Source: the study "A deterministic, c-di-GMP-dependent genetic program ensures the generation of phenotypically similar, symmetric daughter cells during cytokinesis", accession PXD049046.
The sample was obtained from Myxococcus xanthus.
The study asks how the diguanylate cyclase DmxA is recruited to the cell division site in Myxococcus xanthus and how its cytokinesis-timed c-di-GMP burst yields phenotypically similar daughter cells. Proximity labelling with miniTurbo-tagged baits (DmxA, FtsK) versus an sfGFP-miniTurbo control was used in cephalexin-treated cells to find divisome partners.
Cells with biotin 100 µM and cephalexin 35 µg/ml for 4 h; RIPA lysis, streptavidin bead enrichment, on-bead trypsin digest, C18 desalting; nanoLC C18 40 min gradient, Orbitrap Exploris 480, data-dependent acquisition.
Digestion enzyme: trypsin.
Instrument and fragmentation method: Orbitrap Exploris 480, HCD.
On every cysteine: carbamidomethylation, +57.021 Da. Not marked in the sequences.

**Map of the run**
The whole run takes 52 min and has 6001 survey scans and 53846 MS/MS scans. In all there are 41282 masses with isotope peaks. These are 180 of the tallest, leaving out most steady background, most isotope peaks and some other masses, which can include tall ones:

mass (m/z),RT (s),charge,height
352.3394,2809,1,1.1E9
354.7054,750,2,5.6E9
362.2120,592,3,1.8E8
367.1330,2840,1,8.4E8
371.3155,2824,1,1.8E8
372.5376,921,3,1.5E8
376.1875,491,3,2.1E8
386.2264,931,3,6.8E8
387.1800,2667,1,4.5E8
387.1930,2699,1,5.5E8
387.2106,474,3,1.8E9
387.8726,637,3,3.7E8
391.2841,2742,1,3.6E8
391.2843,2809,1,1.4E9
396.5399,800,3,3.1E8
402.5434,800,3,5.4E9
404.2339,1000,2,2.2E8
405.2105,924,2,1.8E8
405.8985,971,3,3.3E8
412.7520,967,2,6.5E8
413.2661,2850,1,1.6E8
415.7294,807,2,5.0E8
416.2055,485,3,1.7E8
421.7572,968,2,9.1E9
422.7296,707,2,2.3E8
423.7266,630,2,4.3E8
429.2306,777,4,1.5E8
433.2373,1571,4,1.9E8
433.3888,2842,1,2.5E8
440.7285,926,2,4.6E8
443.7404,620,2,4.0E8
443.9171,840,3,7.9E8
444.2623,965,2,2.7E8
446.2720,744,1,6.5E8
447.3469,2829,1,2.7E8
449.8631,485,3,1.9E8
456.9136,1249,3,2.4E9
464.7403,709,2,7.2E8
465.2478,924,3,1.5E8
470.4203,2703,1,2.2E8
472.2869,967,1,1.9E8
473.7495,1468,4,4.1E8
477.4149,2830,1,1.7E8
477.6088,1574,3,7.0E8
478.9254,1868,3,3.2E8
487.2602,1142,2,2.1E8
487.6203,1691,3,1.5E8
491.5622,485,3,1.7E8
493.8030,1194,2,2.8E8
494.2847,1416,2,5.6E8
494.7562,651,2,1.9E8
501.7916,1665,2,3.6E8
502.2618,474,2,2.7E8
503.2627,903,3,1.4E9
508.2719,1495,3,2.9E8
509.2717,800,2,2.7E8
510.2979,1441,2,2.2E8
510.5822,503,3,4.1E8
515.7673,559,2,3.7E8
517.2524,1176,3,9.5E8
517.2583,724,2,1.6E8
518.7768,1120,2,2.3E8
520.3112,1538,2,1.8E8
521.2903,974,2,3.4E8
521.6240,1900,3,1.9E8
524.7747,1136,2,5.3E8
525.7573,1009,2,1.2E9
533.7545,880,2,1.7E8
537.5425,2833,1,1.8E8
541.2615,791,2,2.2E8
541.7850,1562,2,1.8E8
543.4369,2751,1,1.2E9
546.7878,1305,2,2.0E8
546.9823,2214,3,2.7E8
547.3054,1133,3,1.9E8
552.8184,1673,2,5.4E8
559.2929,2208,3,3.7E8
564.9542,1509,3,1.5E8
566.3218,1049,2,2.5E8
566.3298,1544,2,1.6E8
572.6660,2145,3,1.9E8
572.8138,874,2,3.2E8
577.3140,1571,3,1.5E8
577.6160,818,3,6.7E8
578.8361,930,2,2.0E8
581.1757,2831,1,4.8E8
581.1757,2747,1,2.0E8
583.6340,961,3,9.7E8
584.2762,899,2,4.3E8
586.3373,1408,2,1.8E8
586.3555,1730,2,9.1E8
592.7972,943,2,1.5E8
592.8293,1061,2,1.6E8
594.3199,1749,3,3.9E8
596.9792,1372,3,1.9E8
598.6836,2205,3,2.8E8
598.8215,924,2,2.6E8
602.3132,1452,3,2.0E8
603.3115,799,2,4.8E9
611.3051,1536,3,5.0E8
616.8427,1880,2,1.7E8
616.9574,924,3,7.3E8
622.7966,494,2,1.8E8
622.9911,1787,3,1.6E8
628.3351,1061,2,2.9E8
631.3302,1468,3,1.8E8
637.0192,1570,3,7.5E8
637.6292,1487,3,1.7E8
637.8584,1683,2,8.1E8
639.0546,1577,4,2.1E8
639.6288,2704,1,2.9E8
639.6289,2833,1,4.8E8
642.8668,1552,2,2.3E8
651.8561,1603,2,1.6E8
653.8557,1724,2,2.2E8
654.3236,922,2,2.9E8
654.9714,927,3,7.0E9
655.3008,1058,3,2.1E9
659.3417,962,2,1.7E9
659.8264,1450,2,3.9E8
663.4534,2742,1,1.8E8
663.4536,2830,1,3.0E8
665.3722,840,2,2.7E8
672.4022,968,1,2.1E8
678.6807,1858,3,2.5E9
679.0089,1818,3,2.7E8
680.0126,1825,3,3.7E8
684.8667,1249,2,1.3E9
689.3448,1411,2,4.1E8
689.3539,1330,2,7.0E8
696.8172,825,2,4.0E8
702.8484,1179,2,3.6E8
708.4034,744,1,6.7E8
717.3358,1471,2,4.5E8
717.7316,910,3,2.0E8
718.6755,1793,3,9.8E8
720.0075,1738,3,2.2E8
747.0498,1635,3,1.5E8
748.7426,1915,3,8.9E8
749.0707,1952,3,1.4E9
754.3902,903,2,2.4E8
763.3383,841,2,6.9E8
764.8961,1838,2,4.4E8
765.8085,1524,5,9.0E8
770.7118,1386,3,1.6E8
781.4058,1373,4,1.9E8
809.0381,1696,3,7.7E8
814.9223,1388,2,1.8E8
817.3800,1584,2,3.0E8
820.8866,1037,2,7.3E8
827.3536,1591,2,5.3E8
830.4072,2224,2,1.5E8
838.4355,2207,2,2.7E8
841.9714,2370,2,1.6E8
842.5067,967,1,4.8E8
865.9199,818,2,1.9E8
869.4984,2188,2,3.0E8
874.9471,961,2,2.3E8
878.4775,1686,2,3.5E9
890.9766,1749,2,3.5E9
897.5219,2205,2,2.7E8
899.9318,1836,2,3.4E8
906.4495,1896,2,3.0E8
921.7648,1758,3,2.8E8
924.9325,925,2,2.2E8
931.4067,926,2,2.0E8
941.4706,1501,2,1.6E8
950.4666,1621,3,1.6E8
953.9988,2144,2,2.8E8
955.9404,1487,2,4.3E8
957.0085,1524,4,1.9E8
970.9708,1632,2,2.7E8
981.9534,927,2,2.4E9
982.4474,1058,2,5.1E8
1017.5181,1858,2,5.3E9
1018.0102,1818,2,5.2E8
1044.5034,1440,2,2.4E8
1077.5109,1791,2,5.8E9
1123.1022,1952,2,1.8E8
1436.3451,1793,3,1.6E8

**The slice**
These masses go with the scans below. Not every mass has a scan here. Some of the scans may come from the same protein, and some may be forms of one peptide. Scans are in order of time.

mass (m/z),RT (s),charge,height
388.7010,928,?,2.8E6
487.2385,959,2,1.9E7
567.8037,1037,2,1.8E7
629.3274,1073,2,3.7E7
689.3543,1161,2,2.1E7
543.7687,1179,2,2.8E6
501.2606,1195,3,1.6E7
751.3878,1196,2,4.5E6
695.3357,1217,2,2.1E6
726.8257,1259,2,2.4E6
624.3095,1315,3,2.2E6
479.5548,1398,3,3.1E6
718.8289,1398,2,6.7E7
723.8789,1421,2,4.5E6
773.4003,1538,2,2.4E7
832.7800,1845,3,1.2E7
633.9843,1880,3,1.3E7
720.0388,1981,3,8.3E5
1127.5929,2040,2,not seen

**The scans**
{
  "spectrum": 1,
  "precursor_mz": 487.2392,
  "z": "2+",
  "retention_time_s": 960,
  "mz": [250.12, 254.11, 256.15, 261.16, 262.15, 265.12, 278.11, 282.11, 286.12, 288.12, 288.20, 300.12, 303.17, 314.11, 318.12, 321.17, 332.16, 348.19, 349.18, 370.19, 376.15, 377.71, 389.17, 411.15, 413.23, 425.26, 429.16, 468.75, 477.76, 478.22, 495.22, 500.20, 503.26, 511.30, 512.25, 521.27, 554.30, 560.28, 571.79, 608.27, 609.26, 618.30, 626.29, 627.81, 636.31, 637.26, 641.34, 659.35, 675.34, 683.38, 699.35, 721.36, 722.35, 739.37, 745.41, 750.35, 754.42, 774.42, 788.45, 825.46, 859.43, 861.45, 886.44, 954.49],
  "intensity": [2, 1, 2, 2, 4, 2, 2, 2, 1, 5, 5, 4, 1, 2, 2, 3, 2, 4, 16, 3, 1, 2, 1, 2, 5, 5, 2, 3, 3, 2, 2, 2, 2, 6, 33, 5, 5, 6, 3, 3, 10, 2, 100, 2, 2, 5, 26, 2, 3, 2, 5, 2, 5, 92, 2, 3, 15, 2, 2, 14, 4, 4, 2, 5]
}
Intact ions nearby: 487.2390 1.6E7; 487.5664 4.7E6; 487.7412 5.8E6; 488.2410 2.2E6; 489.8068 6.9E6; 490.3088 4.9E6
Best candidate: SFINYSSR
Confidence: very strong, 99%
Protein: Mutual gliding-motility protein MglA (mglA, Q1DB04)
What each peak is: 262.15 is y2; 349.18 is y3; 512.25 is y4; 626.29 is y5; 739.37 is y6; 370.19 is y6^2+; 886.44 is y7; 348.19 is b3; 332.16 is y3-NH3; 495.22 is y4-NH3; 609.26 is y5-NH3; 721.36 is y6-H2O; 722.35 is y6-NH3; 608.27 is b5-NH3; 250.12 is internal-NY-CO; 261.16 is internal-FI; 278.11 is internal-NY

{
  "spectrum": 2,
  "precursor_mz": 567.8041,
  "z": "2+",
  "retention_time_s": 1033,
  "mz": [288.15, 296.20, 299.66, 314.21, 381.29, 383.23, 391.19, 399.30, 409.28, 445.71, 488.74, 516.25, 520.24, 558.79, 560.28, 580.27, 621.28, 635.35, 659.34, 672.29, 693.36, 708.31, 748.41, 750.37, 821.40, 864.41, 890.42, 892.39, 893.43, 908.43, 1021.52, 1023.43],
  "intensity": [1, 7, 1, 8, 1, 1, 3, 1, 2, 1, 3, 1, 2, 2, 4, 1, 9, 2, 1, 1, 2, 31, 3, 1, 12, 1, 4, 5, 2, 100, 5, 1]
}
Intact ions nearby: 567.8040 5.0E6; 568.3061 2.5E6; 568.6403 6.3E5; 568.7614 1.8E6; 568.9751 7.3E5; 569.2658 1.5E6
Best candidate: LISLSTETDR
Confidence: very strong, 99%
Protein: Mutual gliding-motility protein MglA (mglA, Q1DB04)
What each peak is: 391.19 is y3; 520.24 is y4; 621.28 is y5; 708.31 is y6; 821.40 is y7; 908.43 is y8; 1021.52 is y9; 314.21 is b3; 890.42 is y8-H2O; 445.71 is y8-H2O^2+; 296.20 is b3-H2O; 409.28 is b4-H2O; 558.79 is precursor-H2O^2+; 288.15 is internal-SLS

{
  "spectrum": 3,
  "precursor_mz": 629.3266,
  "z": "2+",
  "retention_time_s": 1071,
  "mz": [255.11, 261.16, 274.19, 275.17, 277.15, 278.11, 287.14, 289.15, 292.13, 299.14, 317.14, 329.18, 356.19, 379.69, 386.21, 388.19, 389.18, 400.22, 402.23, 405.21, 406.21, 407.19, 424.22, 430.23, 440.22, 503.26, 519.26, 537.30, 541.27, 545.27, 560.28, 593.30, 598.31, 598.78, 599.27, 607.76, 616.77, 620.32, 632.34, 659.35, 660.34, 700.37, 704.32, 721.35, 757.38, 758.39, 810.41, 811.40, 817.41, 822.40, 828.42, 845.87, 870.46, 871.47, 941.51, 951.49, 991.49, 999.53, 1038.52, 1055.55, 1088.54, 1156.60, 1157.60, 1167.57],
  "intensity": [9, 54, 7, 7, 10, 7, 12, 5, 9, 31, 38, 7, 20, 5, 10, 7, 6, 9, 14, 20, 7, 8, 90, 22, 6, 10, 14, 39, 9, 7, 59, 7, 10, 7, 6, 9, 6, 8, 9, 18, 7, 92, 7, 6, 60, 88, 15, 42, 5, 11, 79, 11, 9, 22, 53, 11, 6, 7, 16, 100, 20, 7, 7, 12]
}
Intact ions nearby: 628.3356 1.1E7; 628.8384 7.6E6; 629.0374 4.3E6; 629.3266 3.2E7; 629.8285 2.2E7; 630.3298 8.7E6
Best candidate: TTNLQYIYNK
Confidence: very strong, 99%
Protein: Mutual gliding-motility protein MglA (mglA, Q1DB04)
What each peak is: 261.16 is y2; 424.22 is y3; 537.30 is y4; 700.37 is y5; 828.42 is y6; 941.51 is y7; 1055.55 is y8; 1156.60 is y9; 317.14 is b3; 430.23 is b4; 721.35 is b6; 406.21 is y3-H2O; 407.19 is y3-NH3; 811.40 is y6-NH3; 1038.52 is y8-NH3; 299.14 is b3-H2O; 541.27 is b5-NH3; 704.32 is b6-NH3; 817.41 is b7-NH3; 289.15 is a3; 402.23 is a4; 620.32 is precursor-H2O^2+; 277.15 is internal-YI; 278.11 is internal-YN; 292.13 is internal-QY; 329.18 is internal-TNL; 356.19 is internal-NLQ; 405.21 is internal-LQY; 440.22 is internal-YIY; 519.26 is internal-NLQY; 1157.60 is y9 isotope

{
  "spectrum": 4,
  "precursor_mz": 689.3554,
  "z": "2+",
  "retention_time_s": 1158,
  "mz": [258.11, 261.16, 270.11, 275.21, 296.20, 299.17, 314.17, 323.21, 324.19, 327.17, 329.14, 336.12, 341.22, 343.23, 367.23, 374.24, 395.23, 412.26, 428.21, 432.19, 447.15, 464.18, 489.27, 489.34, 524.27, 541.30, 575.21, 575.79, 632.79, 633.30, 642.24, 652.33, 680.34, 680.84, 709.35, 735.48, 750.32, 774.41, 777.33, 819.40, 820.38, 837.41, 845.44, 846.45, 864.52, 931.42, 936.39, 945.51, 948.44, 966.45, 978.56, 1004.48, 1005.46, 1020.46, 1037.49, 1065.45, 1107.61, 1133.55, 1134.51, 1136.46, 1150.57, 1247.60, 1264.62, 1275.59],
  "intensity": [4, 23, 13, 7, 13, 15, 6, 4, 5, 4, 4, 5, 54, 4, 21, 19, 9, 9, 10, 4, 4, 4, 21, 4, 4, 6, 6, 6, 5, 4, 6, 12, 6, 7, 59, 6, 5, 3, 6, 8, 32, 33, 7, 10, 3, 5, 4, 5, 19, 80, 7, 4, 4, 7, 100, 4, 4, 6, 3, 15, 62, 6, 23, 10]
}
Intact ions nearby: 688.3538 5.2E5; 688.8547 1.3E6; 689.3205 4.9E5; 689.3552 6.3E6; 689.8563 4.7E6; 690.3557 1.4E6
Best candidate: INLAEQGYDLNK
Confidence: very strong, 99%
Protein: Mutual gliding-motility protein MglA (mglA, Q1DB04)
What each peak is: 261.16 is y2; 374.24 is y3; 489.27 is y4; 652.33 is y5; 709.35 is y6; 837.41 is y7; 966.45 is y8; 1037.49 is y9; 1150.57 is y10; 575.79 is y10^2+; 1264.62 is y11; 341.22 is b3; 412.26 is b4; 541.30 is b5; 819.40 is y7-H2O; 820.38 is y7-NH3; 948.44 is y8-H2O; 1020.46 is y9-NH3; 1133.55 is y10-NH3; 1247.60 is y11-NH3; 323.21 is b3-H2O; 324.19 is b3-NH3; 395.23 is b4-NH3; 524.27 is b5-NH3; 680.34 is precursor-H2O^2+; 680.84 is precursor-NH3^2+; 258.11 is internal-EQ; 299.17 is internal-NLA; 314.17 is internal-LAE; 329.14 is internal-AEQ; 336.12 is internal-GYD; 428.21 is internal-NLAE; 464.18 is internal-QGYD

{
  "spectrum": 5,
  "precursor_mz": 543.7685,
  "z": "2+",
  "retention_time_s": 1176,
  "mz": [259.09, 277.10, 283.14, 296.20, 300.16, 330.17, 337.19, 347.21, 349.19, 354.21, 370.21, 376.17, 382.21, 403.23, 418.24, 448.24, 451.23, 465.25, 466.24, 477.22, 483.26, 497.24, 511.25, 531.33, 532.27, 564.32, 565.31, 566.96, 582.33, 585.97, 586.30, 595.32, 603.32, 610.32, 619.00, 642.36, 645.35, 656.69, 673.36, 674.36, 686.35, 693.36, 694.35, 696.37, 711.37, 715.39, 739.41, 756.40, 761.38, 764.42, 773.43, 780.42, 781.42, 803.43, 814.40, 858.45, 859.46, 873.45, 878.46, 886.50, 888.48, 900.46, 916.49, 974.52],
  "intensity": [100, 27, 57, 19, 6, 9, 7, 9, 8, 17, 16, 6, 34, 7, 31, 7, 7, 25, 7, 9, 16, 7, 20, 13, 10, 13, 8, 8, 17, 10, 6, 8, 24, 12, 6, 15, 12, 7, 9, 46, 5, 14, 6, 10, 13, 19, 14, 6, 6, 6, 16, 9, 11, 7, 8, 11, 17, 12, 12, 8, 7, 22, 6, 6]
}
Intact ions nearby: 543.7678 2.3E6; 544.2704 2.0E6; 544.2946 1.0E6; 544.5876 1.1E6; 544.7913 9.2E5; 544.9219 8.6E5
Best candidate: DLPNAVTVEE
Confidence: moderate, 75%
Other possibilities: none of these - very weak, 25%
Protein: Mutual gliding-motility protein MglA (mglA, Q1DB04), if the peptide is right
What each peak is: 277.10 is y2; 376.17 is y3; 477.22 is y4; 511.25 is b5; 610.32 is b6; 711.37 is b7; 259.09 is y2-H2O; 693.36 is b7-H2O; 483.26 is a5; 582.33 is a6; 283.14 is internal-PNA; 330.17 is internal-TVE; 382.21 is internal-PNAV

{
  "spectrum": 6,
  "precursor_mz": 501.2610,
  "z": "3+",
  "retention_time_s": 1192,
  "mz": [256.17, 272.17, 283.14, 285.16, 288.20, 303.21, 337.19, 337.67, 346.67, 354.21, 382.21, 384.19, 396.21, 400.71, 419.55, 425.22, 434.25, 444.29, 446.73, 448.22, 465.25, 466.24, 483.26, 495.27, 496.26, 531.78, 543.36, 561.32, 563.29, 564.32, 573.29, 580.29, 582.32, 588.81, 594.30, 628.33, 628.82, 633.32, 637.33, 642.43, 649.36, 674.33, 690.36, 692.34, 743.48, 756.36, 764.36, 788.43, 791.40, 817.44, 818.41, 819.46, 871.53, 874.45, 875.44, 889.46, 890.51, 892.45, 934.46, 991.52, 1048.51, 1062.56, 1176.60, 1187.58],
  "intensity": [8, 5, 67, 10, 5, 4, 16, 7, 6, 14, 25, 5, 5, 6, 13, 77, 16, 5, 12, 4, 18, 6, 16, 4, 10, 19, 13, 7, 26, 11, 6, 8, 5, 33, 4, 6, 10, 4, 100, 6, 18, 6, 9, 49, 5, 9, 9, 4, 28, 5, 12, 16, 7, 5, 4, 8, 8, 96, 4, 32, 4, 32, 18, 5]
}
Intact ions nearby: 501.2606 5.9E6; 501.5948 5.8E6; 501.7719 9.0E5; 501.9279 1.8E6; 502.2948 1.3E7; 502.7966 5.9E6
Best candidate: DLPNAVTVEEMRK
Confidence: very strong, 99%
Protein: Mutual gliding-motility protein MglA (mglA, Q1DB04)
What each peak is: 303.21 is y2; 434.25 is y3; 563.29 is y4; 692.34 is y5; 346.67 is y5^2+; 791.40 is y6; 396.21 is y6^2+; 892.45 is y7; 446.73 is y7^2+; 991.52 is y8; 496.26 is y8^2+; 1062.56 is y9; 531.78 is y9^2+; 1176.60 is y10; 588.81 is y10^2+; 637.33 is y11^2+; 425.22 is y11^3+; 674.33 is y5-H2O; 337.67 is y5-H2O^2+; 874.45 is y7-H2O; 875.44 is y7-NH3; 580.29 is y10-NH3^2+; 628.33 is y11-H2O^2+; 628.82 is y11-NH3^2+; 283.14 is internal-PNA; 285.16 is internal-NAV; 382.21 is internal-PNAV; 483.26 is internal-PNAVT; 582.32 is internal-PNAVTV

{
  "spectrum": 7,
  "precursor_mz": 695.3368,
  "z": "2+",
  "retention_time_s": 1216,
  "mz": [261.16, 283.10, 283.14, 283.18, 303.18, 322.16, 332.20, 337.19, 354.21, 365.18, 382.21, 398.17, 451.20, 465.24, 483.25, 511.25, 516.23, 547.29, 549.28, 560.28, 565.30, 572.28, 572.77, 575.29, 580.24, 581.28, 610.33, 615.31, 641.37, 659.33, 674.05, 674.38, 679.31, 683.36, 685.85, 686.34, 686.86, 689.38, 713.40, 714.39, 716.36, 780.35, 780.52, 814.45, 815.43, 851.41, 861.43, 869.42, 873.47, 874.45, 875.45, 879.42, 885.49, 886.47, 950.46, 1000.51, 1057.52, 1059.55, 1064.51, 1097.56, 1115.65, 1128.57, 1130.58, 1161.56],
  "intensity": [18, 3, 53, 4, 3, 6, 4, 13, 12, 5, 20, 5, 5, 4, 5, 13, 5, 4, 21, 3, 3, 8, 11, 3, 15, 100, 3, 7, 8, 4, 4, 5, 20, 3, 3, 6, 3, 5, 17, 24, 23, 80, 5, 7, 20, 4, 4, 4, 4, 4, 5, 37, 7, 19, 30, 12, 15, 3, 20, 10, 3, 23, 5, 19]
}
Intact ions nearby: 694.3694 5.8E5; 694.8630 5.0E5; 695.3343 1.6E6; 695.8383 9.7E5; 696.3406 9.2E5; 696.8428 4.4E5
Compared with scan 6, the neutral mass is about 112.10 Da lighter. Shifted by that mass: scan 6's y3 to 322.16 (y2 here), y4 to 451.20 (y3 here), y5 to 580.24 (y4 here), y6 to 679.31 (y5 here), y7 to 780.35 (y6 here).
Best candidate: DLPNAVTVEEM[Oxidation]R
Confidence: very strong, 99%
Protein: Mutual gliding-motility protein MglA (mglA, Q1DB04)
What each peak is: 322.16 is y2; 451.20 is y3; 580.24 is y4; 679.31 is y5; 780.35 is y6; 879.42 is y7; 950.46 is y8; 1064.51 is y9; 1161.56 is y10; 581.28 is y10^2+; 511.25 is b5; 610.33 is b6; 615.31 is y5-CH4SO; 716.36 is y6-CH4SO; 815.43 is y7-CH4SO; 886.47 is y8-CH4SO; 1000.51 is y9-CH4SO; 1097.56 is y10-CH4SO; 549.28 is y10-CH4SO^2+; 572.28 is y10-H2O^2+; 572.77 is y10-NH3^2+; 483.25 is a5; 283.14 is internal-PNA; 382.21 is internal-PNAV

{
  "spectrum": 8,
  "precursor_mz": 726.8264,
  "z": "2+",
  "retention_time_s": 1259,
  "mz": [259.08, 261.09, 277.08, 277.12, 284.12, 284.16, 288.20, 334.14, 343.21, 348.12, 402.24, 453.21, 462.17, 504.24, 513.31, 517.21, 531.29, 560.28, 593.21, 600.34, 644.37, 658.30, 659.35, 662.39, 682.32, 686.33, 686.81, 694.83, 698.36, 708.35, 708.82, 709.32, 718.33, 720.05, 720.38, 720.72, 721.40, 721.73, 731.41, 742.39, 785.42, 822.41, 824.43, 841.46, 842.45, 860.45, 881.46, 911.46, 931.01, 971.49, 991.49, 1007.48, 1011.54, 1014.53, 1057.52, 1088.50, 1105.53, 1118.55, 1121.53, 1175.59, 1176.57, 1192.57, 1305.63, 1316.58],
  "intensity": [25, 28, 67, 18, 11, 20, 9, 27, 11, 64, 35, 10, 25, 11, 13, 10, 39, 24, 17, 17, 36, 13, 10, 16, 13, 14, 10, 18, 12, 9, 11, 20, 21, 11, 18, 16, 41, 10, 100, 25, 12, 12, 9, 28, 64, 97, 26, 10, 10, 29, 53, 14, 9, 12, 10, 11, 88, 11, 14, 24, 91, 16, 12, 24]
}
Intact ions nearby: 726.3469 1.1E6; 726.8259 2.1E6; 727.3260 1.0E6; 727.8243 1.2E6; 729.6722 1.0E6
Best candidate: M[Oxidation]EANMESLENLR
Confidence: very strong, 99%
Protein: Mutual gliding-motility protein MglA (mglA, Q1DB04)
What each peak is: 288.20 is y2; 402.24 is y3; 531.29 is y4; 644.37 is y5; 731.41 is y6; 860.45 is y7; 991.49 is y8; 1105.53 is y9; 1176.57 is y10; 1305.63 is y11; 277.08 is b2; 348.12 is b3; 462.17 is b4; 593.21 is b5; 842.45 is y7-H2O; 1088.50 is y9-NH3; 259.08 is b2-H2O; 284.12 is b3-CH4SO; 694.83 is precursor-CH4SO^2+; 718.33 is precursor-NH3^2+; 261.09 is internal-ME
Probable co-eluting peptide: FEGFEGGQSPLQR, 2+, precursor 726.35. Ions: 277.12 is b2; 334.14 is b3; 513.31 is y4; 600.34 is y5; 971.49 is y9

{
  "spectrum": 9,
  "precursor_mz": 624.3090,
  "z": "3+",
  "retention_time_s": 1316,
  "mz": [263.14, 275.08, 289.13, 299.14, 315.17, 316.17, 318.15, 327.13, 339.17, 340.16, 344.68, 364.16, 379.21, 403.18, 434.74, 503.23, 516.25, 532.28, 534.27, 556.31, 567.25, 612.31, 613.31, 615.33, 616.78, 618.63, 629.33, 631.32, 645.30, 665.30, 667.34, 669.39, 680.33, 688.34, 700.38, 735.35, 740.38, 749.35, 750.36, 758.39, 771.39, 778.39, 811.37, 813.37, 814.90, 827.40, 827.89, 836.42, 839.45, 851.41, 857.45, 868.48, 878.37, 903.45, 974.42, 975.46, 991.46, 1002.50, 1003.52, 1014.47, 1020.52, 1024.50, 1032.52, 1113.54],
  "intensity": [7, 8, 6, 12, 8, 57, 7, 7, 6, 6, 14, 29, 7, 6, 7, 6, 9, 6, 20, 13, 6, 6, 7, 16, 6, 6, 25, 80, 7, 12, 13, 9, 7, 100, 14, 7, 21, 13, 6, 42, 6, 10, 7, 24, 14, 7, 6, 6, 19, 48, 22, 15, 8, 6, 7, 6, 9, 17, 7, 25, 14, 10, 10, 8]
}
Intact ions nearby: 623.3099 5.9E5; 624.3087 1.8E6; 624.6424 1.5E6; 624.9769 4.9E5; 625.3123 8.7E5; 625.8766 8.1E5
Best candidate: EINCKIVYYGPGLCGK
Confidence: very strong, 99%
Protein: Mutual gliding-motility protein MglA (mglA, Q1DB04)
What each peak is: 364.16 is y3; 534.27 is y5; 631.32 is y6; 316.17 is y6^2+; 688.34 is y7; 344.68 is y7^2+; 851.41 is y8; 1014.47 is y9; 1113.54 is y10; 814.90 is y14^2+; 645.30 is b5; 758.39 is b6; 857.45 is b7; 1020.52 is b8; 339.17 is b3-H2O; 740.38 is b6-H2O; 839.45 is b7-H2O; 1002.50 is b8-H2O; 618.63 is precursor-NH3^3+; 263.14 is internal-VY; 275.08 is internal-NC; 289.13 is internal-CK; 299.14 is internal-YY-CO; 318.15 is internal-YGP; 327.13 is internal-YY; 403.18 is internal-NCK

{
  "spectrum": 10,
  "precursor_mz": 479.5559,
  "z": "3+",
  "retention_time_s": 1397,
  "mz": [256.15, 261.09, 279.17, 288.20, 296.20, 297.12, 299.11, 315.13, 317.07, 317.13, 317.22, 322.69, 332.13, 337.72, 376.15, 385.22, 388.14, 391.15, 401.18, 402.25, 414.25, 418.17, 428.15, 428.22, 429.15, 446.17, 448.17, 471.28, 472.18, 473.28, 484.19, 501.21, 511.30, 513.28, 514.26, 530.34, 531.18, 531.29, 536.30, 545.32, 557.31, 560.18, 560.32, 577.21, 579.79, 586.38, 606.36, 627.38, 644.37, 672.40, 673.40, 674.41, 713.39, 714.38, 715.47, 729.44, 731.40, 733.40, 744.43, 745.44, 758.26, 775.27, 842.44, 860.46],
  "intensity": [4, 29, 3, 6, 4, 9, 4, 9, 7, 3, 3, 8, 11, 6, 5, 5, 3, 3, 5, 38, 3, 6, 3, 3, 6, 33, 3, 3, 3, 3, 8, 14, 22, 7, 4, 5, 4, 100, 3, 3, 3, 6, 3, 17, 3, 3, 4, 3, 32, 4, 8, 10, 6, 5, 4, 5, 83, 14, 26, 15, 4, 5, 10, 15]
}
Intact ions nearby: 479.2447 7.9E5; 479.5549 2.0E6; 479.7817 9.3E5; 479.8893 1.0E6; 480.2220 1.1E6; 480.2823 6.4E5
Relative to scan 8, the neutral mass is about 15.99 Da lighter. Recurring here: scan 8's y2, y3, y4, y5 and y6. Shifted by that mass: scan 8's b2 to 261.09, b3 to 332.13, b4 to 446.17, b5 to 577.21.
Best candidate: MEANMESLENLR
Confidence: very strong, 99%
Protein: Mutual gliding-motility protein MglA (mglA, Q1DB04)
What each peak is: 288.20 is y2; 402.25 is y3; 531.29 is y4; 644.37 is y5; 322.69 is y5^2+; 731.40 is y6; 261.09 is b2; 332.13 is b3; 446.17 is b4; 577.21 is b5; 385.22 is y3-NH3; 513.28 is y4-H2O; 514.26 is y4-NH3; 713.39 is y6-H2O; 714.38 is y6-NH3; 842.44 is y7-H2O; 560.18 is b5-NH3; 775.27 is b7-H2O; 418.17 is a4; 297.12 is internal-EAN-H2O; 315.13 is internal-EAN; 317.13 is internal-ANM

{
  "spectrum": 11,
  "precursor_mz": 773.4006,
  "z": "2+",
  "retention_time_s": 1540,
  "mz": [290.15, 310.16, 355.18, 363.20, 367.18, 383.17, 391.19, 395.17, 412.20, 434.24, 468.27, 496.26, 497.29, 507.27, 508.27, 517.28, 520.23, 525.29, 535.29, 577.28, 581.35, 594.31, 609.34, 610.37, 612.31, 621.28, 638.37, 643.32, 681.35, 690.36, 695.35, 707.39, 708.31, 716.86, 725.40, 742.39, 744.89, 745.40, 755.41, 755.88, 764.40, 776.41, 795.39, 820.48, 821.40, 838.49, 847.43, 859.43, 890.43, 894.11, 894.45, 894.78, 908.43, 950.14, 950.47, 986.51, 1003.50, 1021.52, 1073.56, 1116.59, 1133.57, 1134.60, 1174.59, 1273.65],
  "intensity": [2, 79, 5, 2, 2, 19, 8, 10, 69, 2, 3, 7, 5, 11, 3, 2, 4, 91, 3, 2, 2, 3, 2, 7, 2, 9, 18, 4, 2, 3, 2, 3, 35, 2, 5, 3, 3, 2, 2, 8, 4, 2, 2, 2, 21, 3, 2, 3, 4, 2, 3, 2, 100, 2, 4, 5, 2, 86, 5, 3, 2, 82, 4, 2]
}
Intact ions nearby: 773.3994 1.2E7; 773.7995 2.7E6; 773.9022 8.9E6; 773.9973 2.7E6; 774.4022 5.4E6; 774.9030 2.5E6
Compared with scan 2, the neutral mass is about 411.19 Da heavier. Shared peaks include scan 2's y3, y4, y5, y6, y7, y8 and y9. Shifted by that mass: that scan's b3 to 725.40 (b5 here).
Best candidate: GK[Biotin]LISLSTETDR
Confidence: strong, 90%
Protein: Mutual gliding-motility protein MglA (mglA, Q1DB04)
What each peak is: 290.15 is y2; 391.19 is y3; 520.23 is y4; 621.28 is y5; 708.31 is y6; 821.40 is y7; 908.43 is y8; 1021.52 is y9; 1134.60 is y10; 744.89 is y11^2+; 412.20 is b2; 525.29 is b3; 638.37 is b4; 725.40 is b5; 838.49 is b6; 890.43 is y8-H2O; 1003.50 is y9-H2O; 1116.59 is y10-H2O; 395.17 is b2-NH3; 507.27 is b3-H2O; 707.39 is b5-H2O; 820.48 is b6-H2O; 497.29 is a3; 610.37 is a4; 764.40 is precursor-H2O^2+; 468.27 is internal-K[Biotin]L; 581.35 is internal-K[Biotin]LI

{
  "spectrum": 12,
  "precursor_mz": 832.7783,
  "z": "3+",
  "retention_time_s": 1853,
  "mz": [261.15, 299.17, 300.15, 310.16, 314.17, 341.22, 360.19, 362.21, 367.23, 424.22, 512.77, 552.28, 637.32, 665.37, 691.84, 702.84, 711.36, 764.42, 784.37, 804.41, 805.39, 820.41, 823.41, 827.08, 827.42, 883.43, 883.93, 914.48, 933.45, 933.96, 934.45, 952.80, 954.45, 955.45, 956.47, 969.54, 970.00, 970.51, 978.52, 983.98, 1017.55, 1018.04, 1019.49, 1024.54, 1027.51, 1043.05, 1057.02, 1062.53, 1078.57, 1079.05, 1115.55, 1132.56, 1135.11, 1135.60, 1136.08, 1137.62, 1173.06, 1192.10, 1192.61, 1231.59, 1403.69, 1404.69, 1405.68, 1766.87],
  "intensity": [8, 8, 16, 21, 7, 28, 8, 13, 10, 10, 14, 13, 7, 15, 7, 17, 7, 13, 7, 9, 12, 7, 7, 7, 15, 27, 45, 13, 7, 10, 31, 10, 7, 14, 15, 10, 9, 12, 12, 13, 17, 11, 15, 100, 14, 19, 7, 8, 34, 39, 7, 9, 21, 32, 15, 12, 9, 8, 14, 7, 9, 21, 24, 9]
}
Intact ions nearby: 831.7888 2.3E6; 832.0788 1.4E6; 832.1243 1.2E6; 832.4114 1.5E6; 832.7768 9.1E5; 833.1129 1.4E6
Relative to scan 4, the neutral mass is about 1118.62 Da heavier. The peaks in common include scan 4's b3 and y2. Shifted by that mass, divided by the ion's charge: scan 4's y10^2+ to 1135.11 (y19^2+ here).
Best candidate: INLAEQGYDLNKIPYVIQYNK
Confidence: very strong, 99%
Protein: Mutual gliding-motility protein MglA (mglA, Q1DB04)
What each peak is: 261.15 is y2; 424.22 is y3; 552.28 is y4; 665.37 is y5; 764.42 is y6; 1024.54 is y8; 512.77 is y8^2+; 1137.62 is y9; 914.48 is y15^2+; 978.52 is y16^2+; 1043.05 is y17^2+; 1078.57 is y18^2+; 1135.11 is y19^2+; 1192.10 is y20^2+; 341.22 is b3; 1231.59 is b11; 970.00 is y16-NH3^2+; 299.17 is internal-NLA; 314.17 is internal-LAE; 360.19 is internal-PYV; 970.51 is y16-NH3^2+ isotope; 1192.61 is y20^2+ isotope

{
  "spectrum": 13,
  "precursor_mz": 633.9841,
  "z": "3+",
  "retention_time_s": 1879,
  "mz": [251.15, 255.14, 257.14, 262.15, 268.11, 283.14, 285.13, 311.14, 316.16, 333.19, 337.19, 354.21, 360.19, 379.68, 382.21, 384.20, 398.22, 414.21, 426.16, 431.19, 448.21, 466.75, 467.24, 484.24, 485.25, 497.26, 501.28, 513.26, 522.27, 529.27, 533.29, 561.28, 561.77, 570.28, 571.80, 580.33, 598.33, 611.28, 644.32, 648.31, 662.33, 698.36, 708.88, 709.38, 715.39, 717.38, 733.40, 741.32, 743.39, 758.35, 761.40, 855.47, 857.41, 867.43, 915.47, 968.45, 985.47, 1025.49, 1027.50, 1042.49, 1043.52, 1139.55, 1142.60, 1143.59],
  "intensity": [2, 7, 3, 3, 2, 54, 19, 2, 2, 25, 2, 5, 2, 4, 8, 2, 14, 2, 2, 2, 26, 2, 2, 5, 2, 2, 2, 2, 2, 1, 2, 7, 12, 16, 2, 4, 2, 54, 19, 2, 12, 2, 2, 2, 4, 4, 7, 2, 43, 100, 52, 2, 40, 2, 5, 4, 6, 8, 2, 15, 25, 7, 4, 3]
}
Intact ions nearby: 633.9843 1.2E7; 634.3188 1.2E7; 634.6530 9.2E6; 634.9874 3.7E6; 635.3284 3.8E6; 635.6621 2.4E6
Best candidate: FHLYTVPGQVFYDASR
Confidence: very strong, 99%
Protein: Mutual gliding-motility protein MglA (mglA, Q1DB04)
What each peak is: 262.15 is y2; 333.19 is y3; 448.21 is y4; 611.28 is y5; 758.35 is y6; 379.68 is y6^2+; 857.41 is y7; 985.47 is y8; 1042.49 is y9; 1139.55 is y10; 570.28 is y10^2+; 285.13 is b2; 398.22 is b3; 561.28 is b4; 662.33 is b5; 761.40 is b6; 915.47 is b8; 1043.52 is b9; 522.27 is b9^2+; 1142.60 is b10; 316.16 is y3-NH3; 431.19 is y4-NH3; 741.32 is y6-NH3; 968.45 is y8-NH3; 484.24 is y8-H2O^2+; 561.77 is y10-NH3^2+; 644.32 is b5-H2O; 743.39 is b6-H2O; 513.26 is b9-H2O^2+; 257.14 is a2; 533.29 is a4; 733.40 is a6; 251.15 is internal-HL; 283.14 is internal-PGQ; 311.14 is internal-FY; 382.21 is internal-VPGQ; 426.16 is internal-FYD; 529.27 is internal-PGQVF

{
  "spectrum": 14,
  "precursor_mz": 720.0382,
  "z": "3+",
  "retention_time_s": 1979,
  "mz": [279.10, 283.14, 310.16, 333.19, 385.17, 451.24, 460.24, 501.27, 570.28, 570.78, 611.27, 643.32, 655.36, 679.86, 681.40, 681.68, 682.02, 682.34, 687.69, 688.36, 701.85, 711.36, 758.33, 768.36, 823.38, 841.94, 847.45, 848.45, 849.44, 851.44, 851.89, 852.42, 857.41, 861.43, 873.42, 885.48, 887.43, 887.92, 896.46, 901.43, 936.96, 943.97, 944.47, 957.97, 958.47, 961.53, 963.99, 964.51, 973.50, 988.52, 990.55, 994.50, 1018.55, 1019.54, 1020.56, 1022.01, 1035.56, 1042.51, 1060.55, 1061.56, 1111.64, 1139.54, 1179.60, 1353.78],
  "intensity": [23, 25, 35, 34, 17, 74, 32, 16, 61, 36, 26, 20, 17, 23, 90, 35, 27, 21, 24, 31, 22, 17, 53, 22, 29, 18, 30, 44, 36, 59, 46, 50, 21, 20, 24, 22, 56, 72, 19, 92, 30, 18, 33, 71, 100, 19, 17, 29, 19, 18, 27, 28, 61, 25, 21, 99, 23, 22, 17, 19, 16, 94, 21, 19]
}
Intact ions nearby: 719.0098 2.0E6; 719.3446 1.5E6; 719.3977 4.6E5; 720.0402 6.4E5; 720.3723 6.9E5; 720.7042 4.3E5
Best candidate: TRFHLYTVPGQVFYDASR picked at isotope +1
Confidence: strong, 90%
Protein: Mutual gliding-motility protein MglA (mglA, Q1DB04)
What each peak is: 333.19 is y3; 611.27 is y5; 758.33 is y6; 857.41 is y7; 1042.51 is y9; 1139.54 is y10; 570.28 is y10^2+; 655.36 is b5; 460.24 is b7^2+; 1018.55 is b8; 1019.54 is y17-H2O^2+; 451.24 is b7-H2O^2+; 501.27 is b8-NH3^2+; 990.55 is a8; 283.14 is internal-PGQ

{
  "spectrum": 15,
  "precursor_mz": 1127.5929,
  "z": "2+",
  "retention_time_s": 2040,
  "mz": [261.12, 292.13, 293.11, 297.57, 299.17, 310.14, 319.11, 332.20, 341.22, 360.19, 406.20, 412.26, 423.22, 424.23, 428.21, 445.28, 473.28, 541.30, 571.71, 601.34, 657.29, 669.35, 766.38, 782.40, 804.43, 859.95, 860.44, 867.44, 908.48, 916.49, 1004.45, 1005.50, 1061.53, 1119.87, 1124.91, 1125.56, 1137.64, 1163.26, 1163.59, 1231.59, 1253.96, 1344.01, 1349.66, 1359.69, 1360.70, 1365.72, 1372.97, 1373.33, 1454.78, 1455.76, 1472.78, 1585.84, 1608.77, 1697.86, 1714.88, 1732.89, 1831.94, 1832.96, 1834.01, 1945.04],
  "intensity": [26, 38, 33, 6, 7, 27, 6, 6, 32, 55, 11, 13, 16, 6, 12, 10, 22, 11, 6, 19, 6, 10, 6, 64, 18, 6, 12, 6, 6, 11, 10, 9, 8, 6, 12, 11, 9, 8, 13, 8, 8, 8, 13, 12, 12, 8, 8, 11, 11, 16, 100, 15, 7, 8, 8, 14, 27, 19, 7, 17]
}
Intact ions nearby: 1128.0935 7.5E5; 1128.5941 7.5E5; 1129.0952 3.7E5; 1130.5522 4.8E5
Relative to scan 12, this peptide measures about 242.14 Da lighter. Shared peaks include scan 12's b3 and b11. Shifted by that mass: scan 12's y4 to 310.14 (y2 here), y5 to 423.22 (y3 here), y8 to 782.40 (y6 here).
Best candidate: INLAEQGYDLNKIPYVIQY
Confidence: very strong, 99%
Protein: Mutual gliding-motility protein MglA (mglA, Q1DB04)
What each peak is: 310.14 is y2; 423.22 is y3; 782.40 is y6; 1137.64 is y9; 1365.72 is y11; 1585.84 is y13; 341.22 is b3; 412.26 is b4; 541.30 is b5; 669.35 is b6; 1004.45 is b9; 1231.59 is b11; 1359.69 is b12; 1472.78 is b13; 1732.89 is b15; 1831.94 is b16; 916.49 is b16^2+; 1945.04 is b17; 292.13 is y2-H2O; 293.11 is y2-NH3; 406.20 is y3-NH3; 1005.50 is y17-NH3^2+; 1454.78 is b13-H2O; 1455.76 is b13-NH3; 1714.88 is b15-H2O; 261.12 is internal-PY; 299.17 is internal-NLA; 360.19 is internal-PYV; 428.21 is internal-NLAE; 473.28 is internal-IPYV; 601.34 is internal-PYVIQ; 1360.70 is b12 isotope

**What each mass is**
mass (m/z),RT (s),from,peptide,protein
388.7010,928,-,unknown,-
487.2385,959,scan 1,SFINYSSR,mglA
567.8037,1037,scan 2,LISLSTETDR,mglA
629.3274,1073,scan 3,TTNLQYIYNK,mglA
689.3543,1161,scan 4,INLAEQGYDLNK,mglA
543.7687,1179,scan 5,DLPNAVTVEE (uncertain),"mglA, if the peptide is right"
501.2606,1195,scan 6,DLPNAVTVEEMRK,mglA
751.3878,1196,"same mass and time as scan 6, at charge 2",DLPNAVTVEEMRK,mglA
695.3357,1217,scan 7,DLPNAVTVEEM[Oxidation]R,mglA
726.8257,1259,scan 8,M[Oxidation]EANMESLENLR,mglA
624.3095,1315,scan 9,EINCKIVYYGPGLCGK,mglA
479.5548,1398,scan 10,MEANMESLENLR,mglA
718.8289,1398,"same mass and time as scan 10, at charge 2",MEANMESLENLR,mglA
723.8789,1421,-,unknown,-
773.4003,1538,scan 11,GK[Biotin]LISLSTETDR,mglA
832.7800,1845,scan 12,INLAEQGYDLNKIPYVIQYNK,mglA
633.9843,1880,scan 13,FHLYTVPGQVFYDASR,mglA
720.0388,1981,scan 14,TRFHLYTVPGQVFYDASR picked at isotope +1,mglA
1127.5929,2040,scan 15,INLAEQGYDLNKIPYVIQY,mglA

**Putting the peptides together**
- Scans 1, 2, 3, 4, 6, 7, 8, 9, 10, 11, 12, 13, 14 and 15: 13 peptides of Mutual gliding-motility protein MglA (mglA, Q1DB04). These scans cover residues 2-35, 42-53, 72-89, 110-142 and 144-156 of its 195 residues. Scan 5 may belong here too.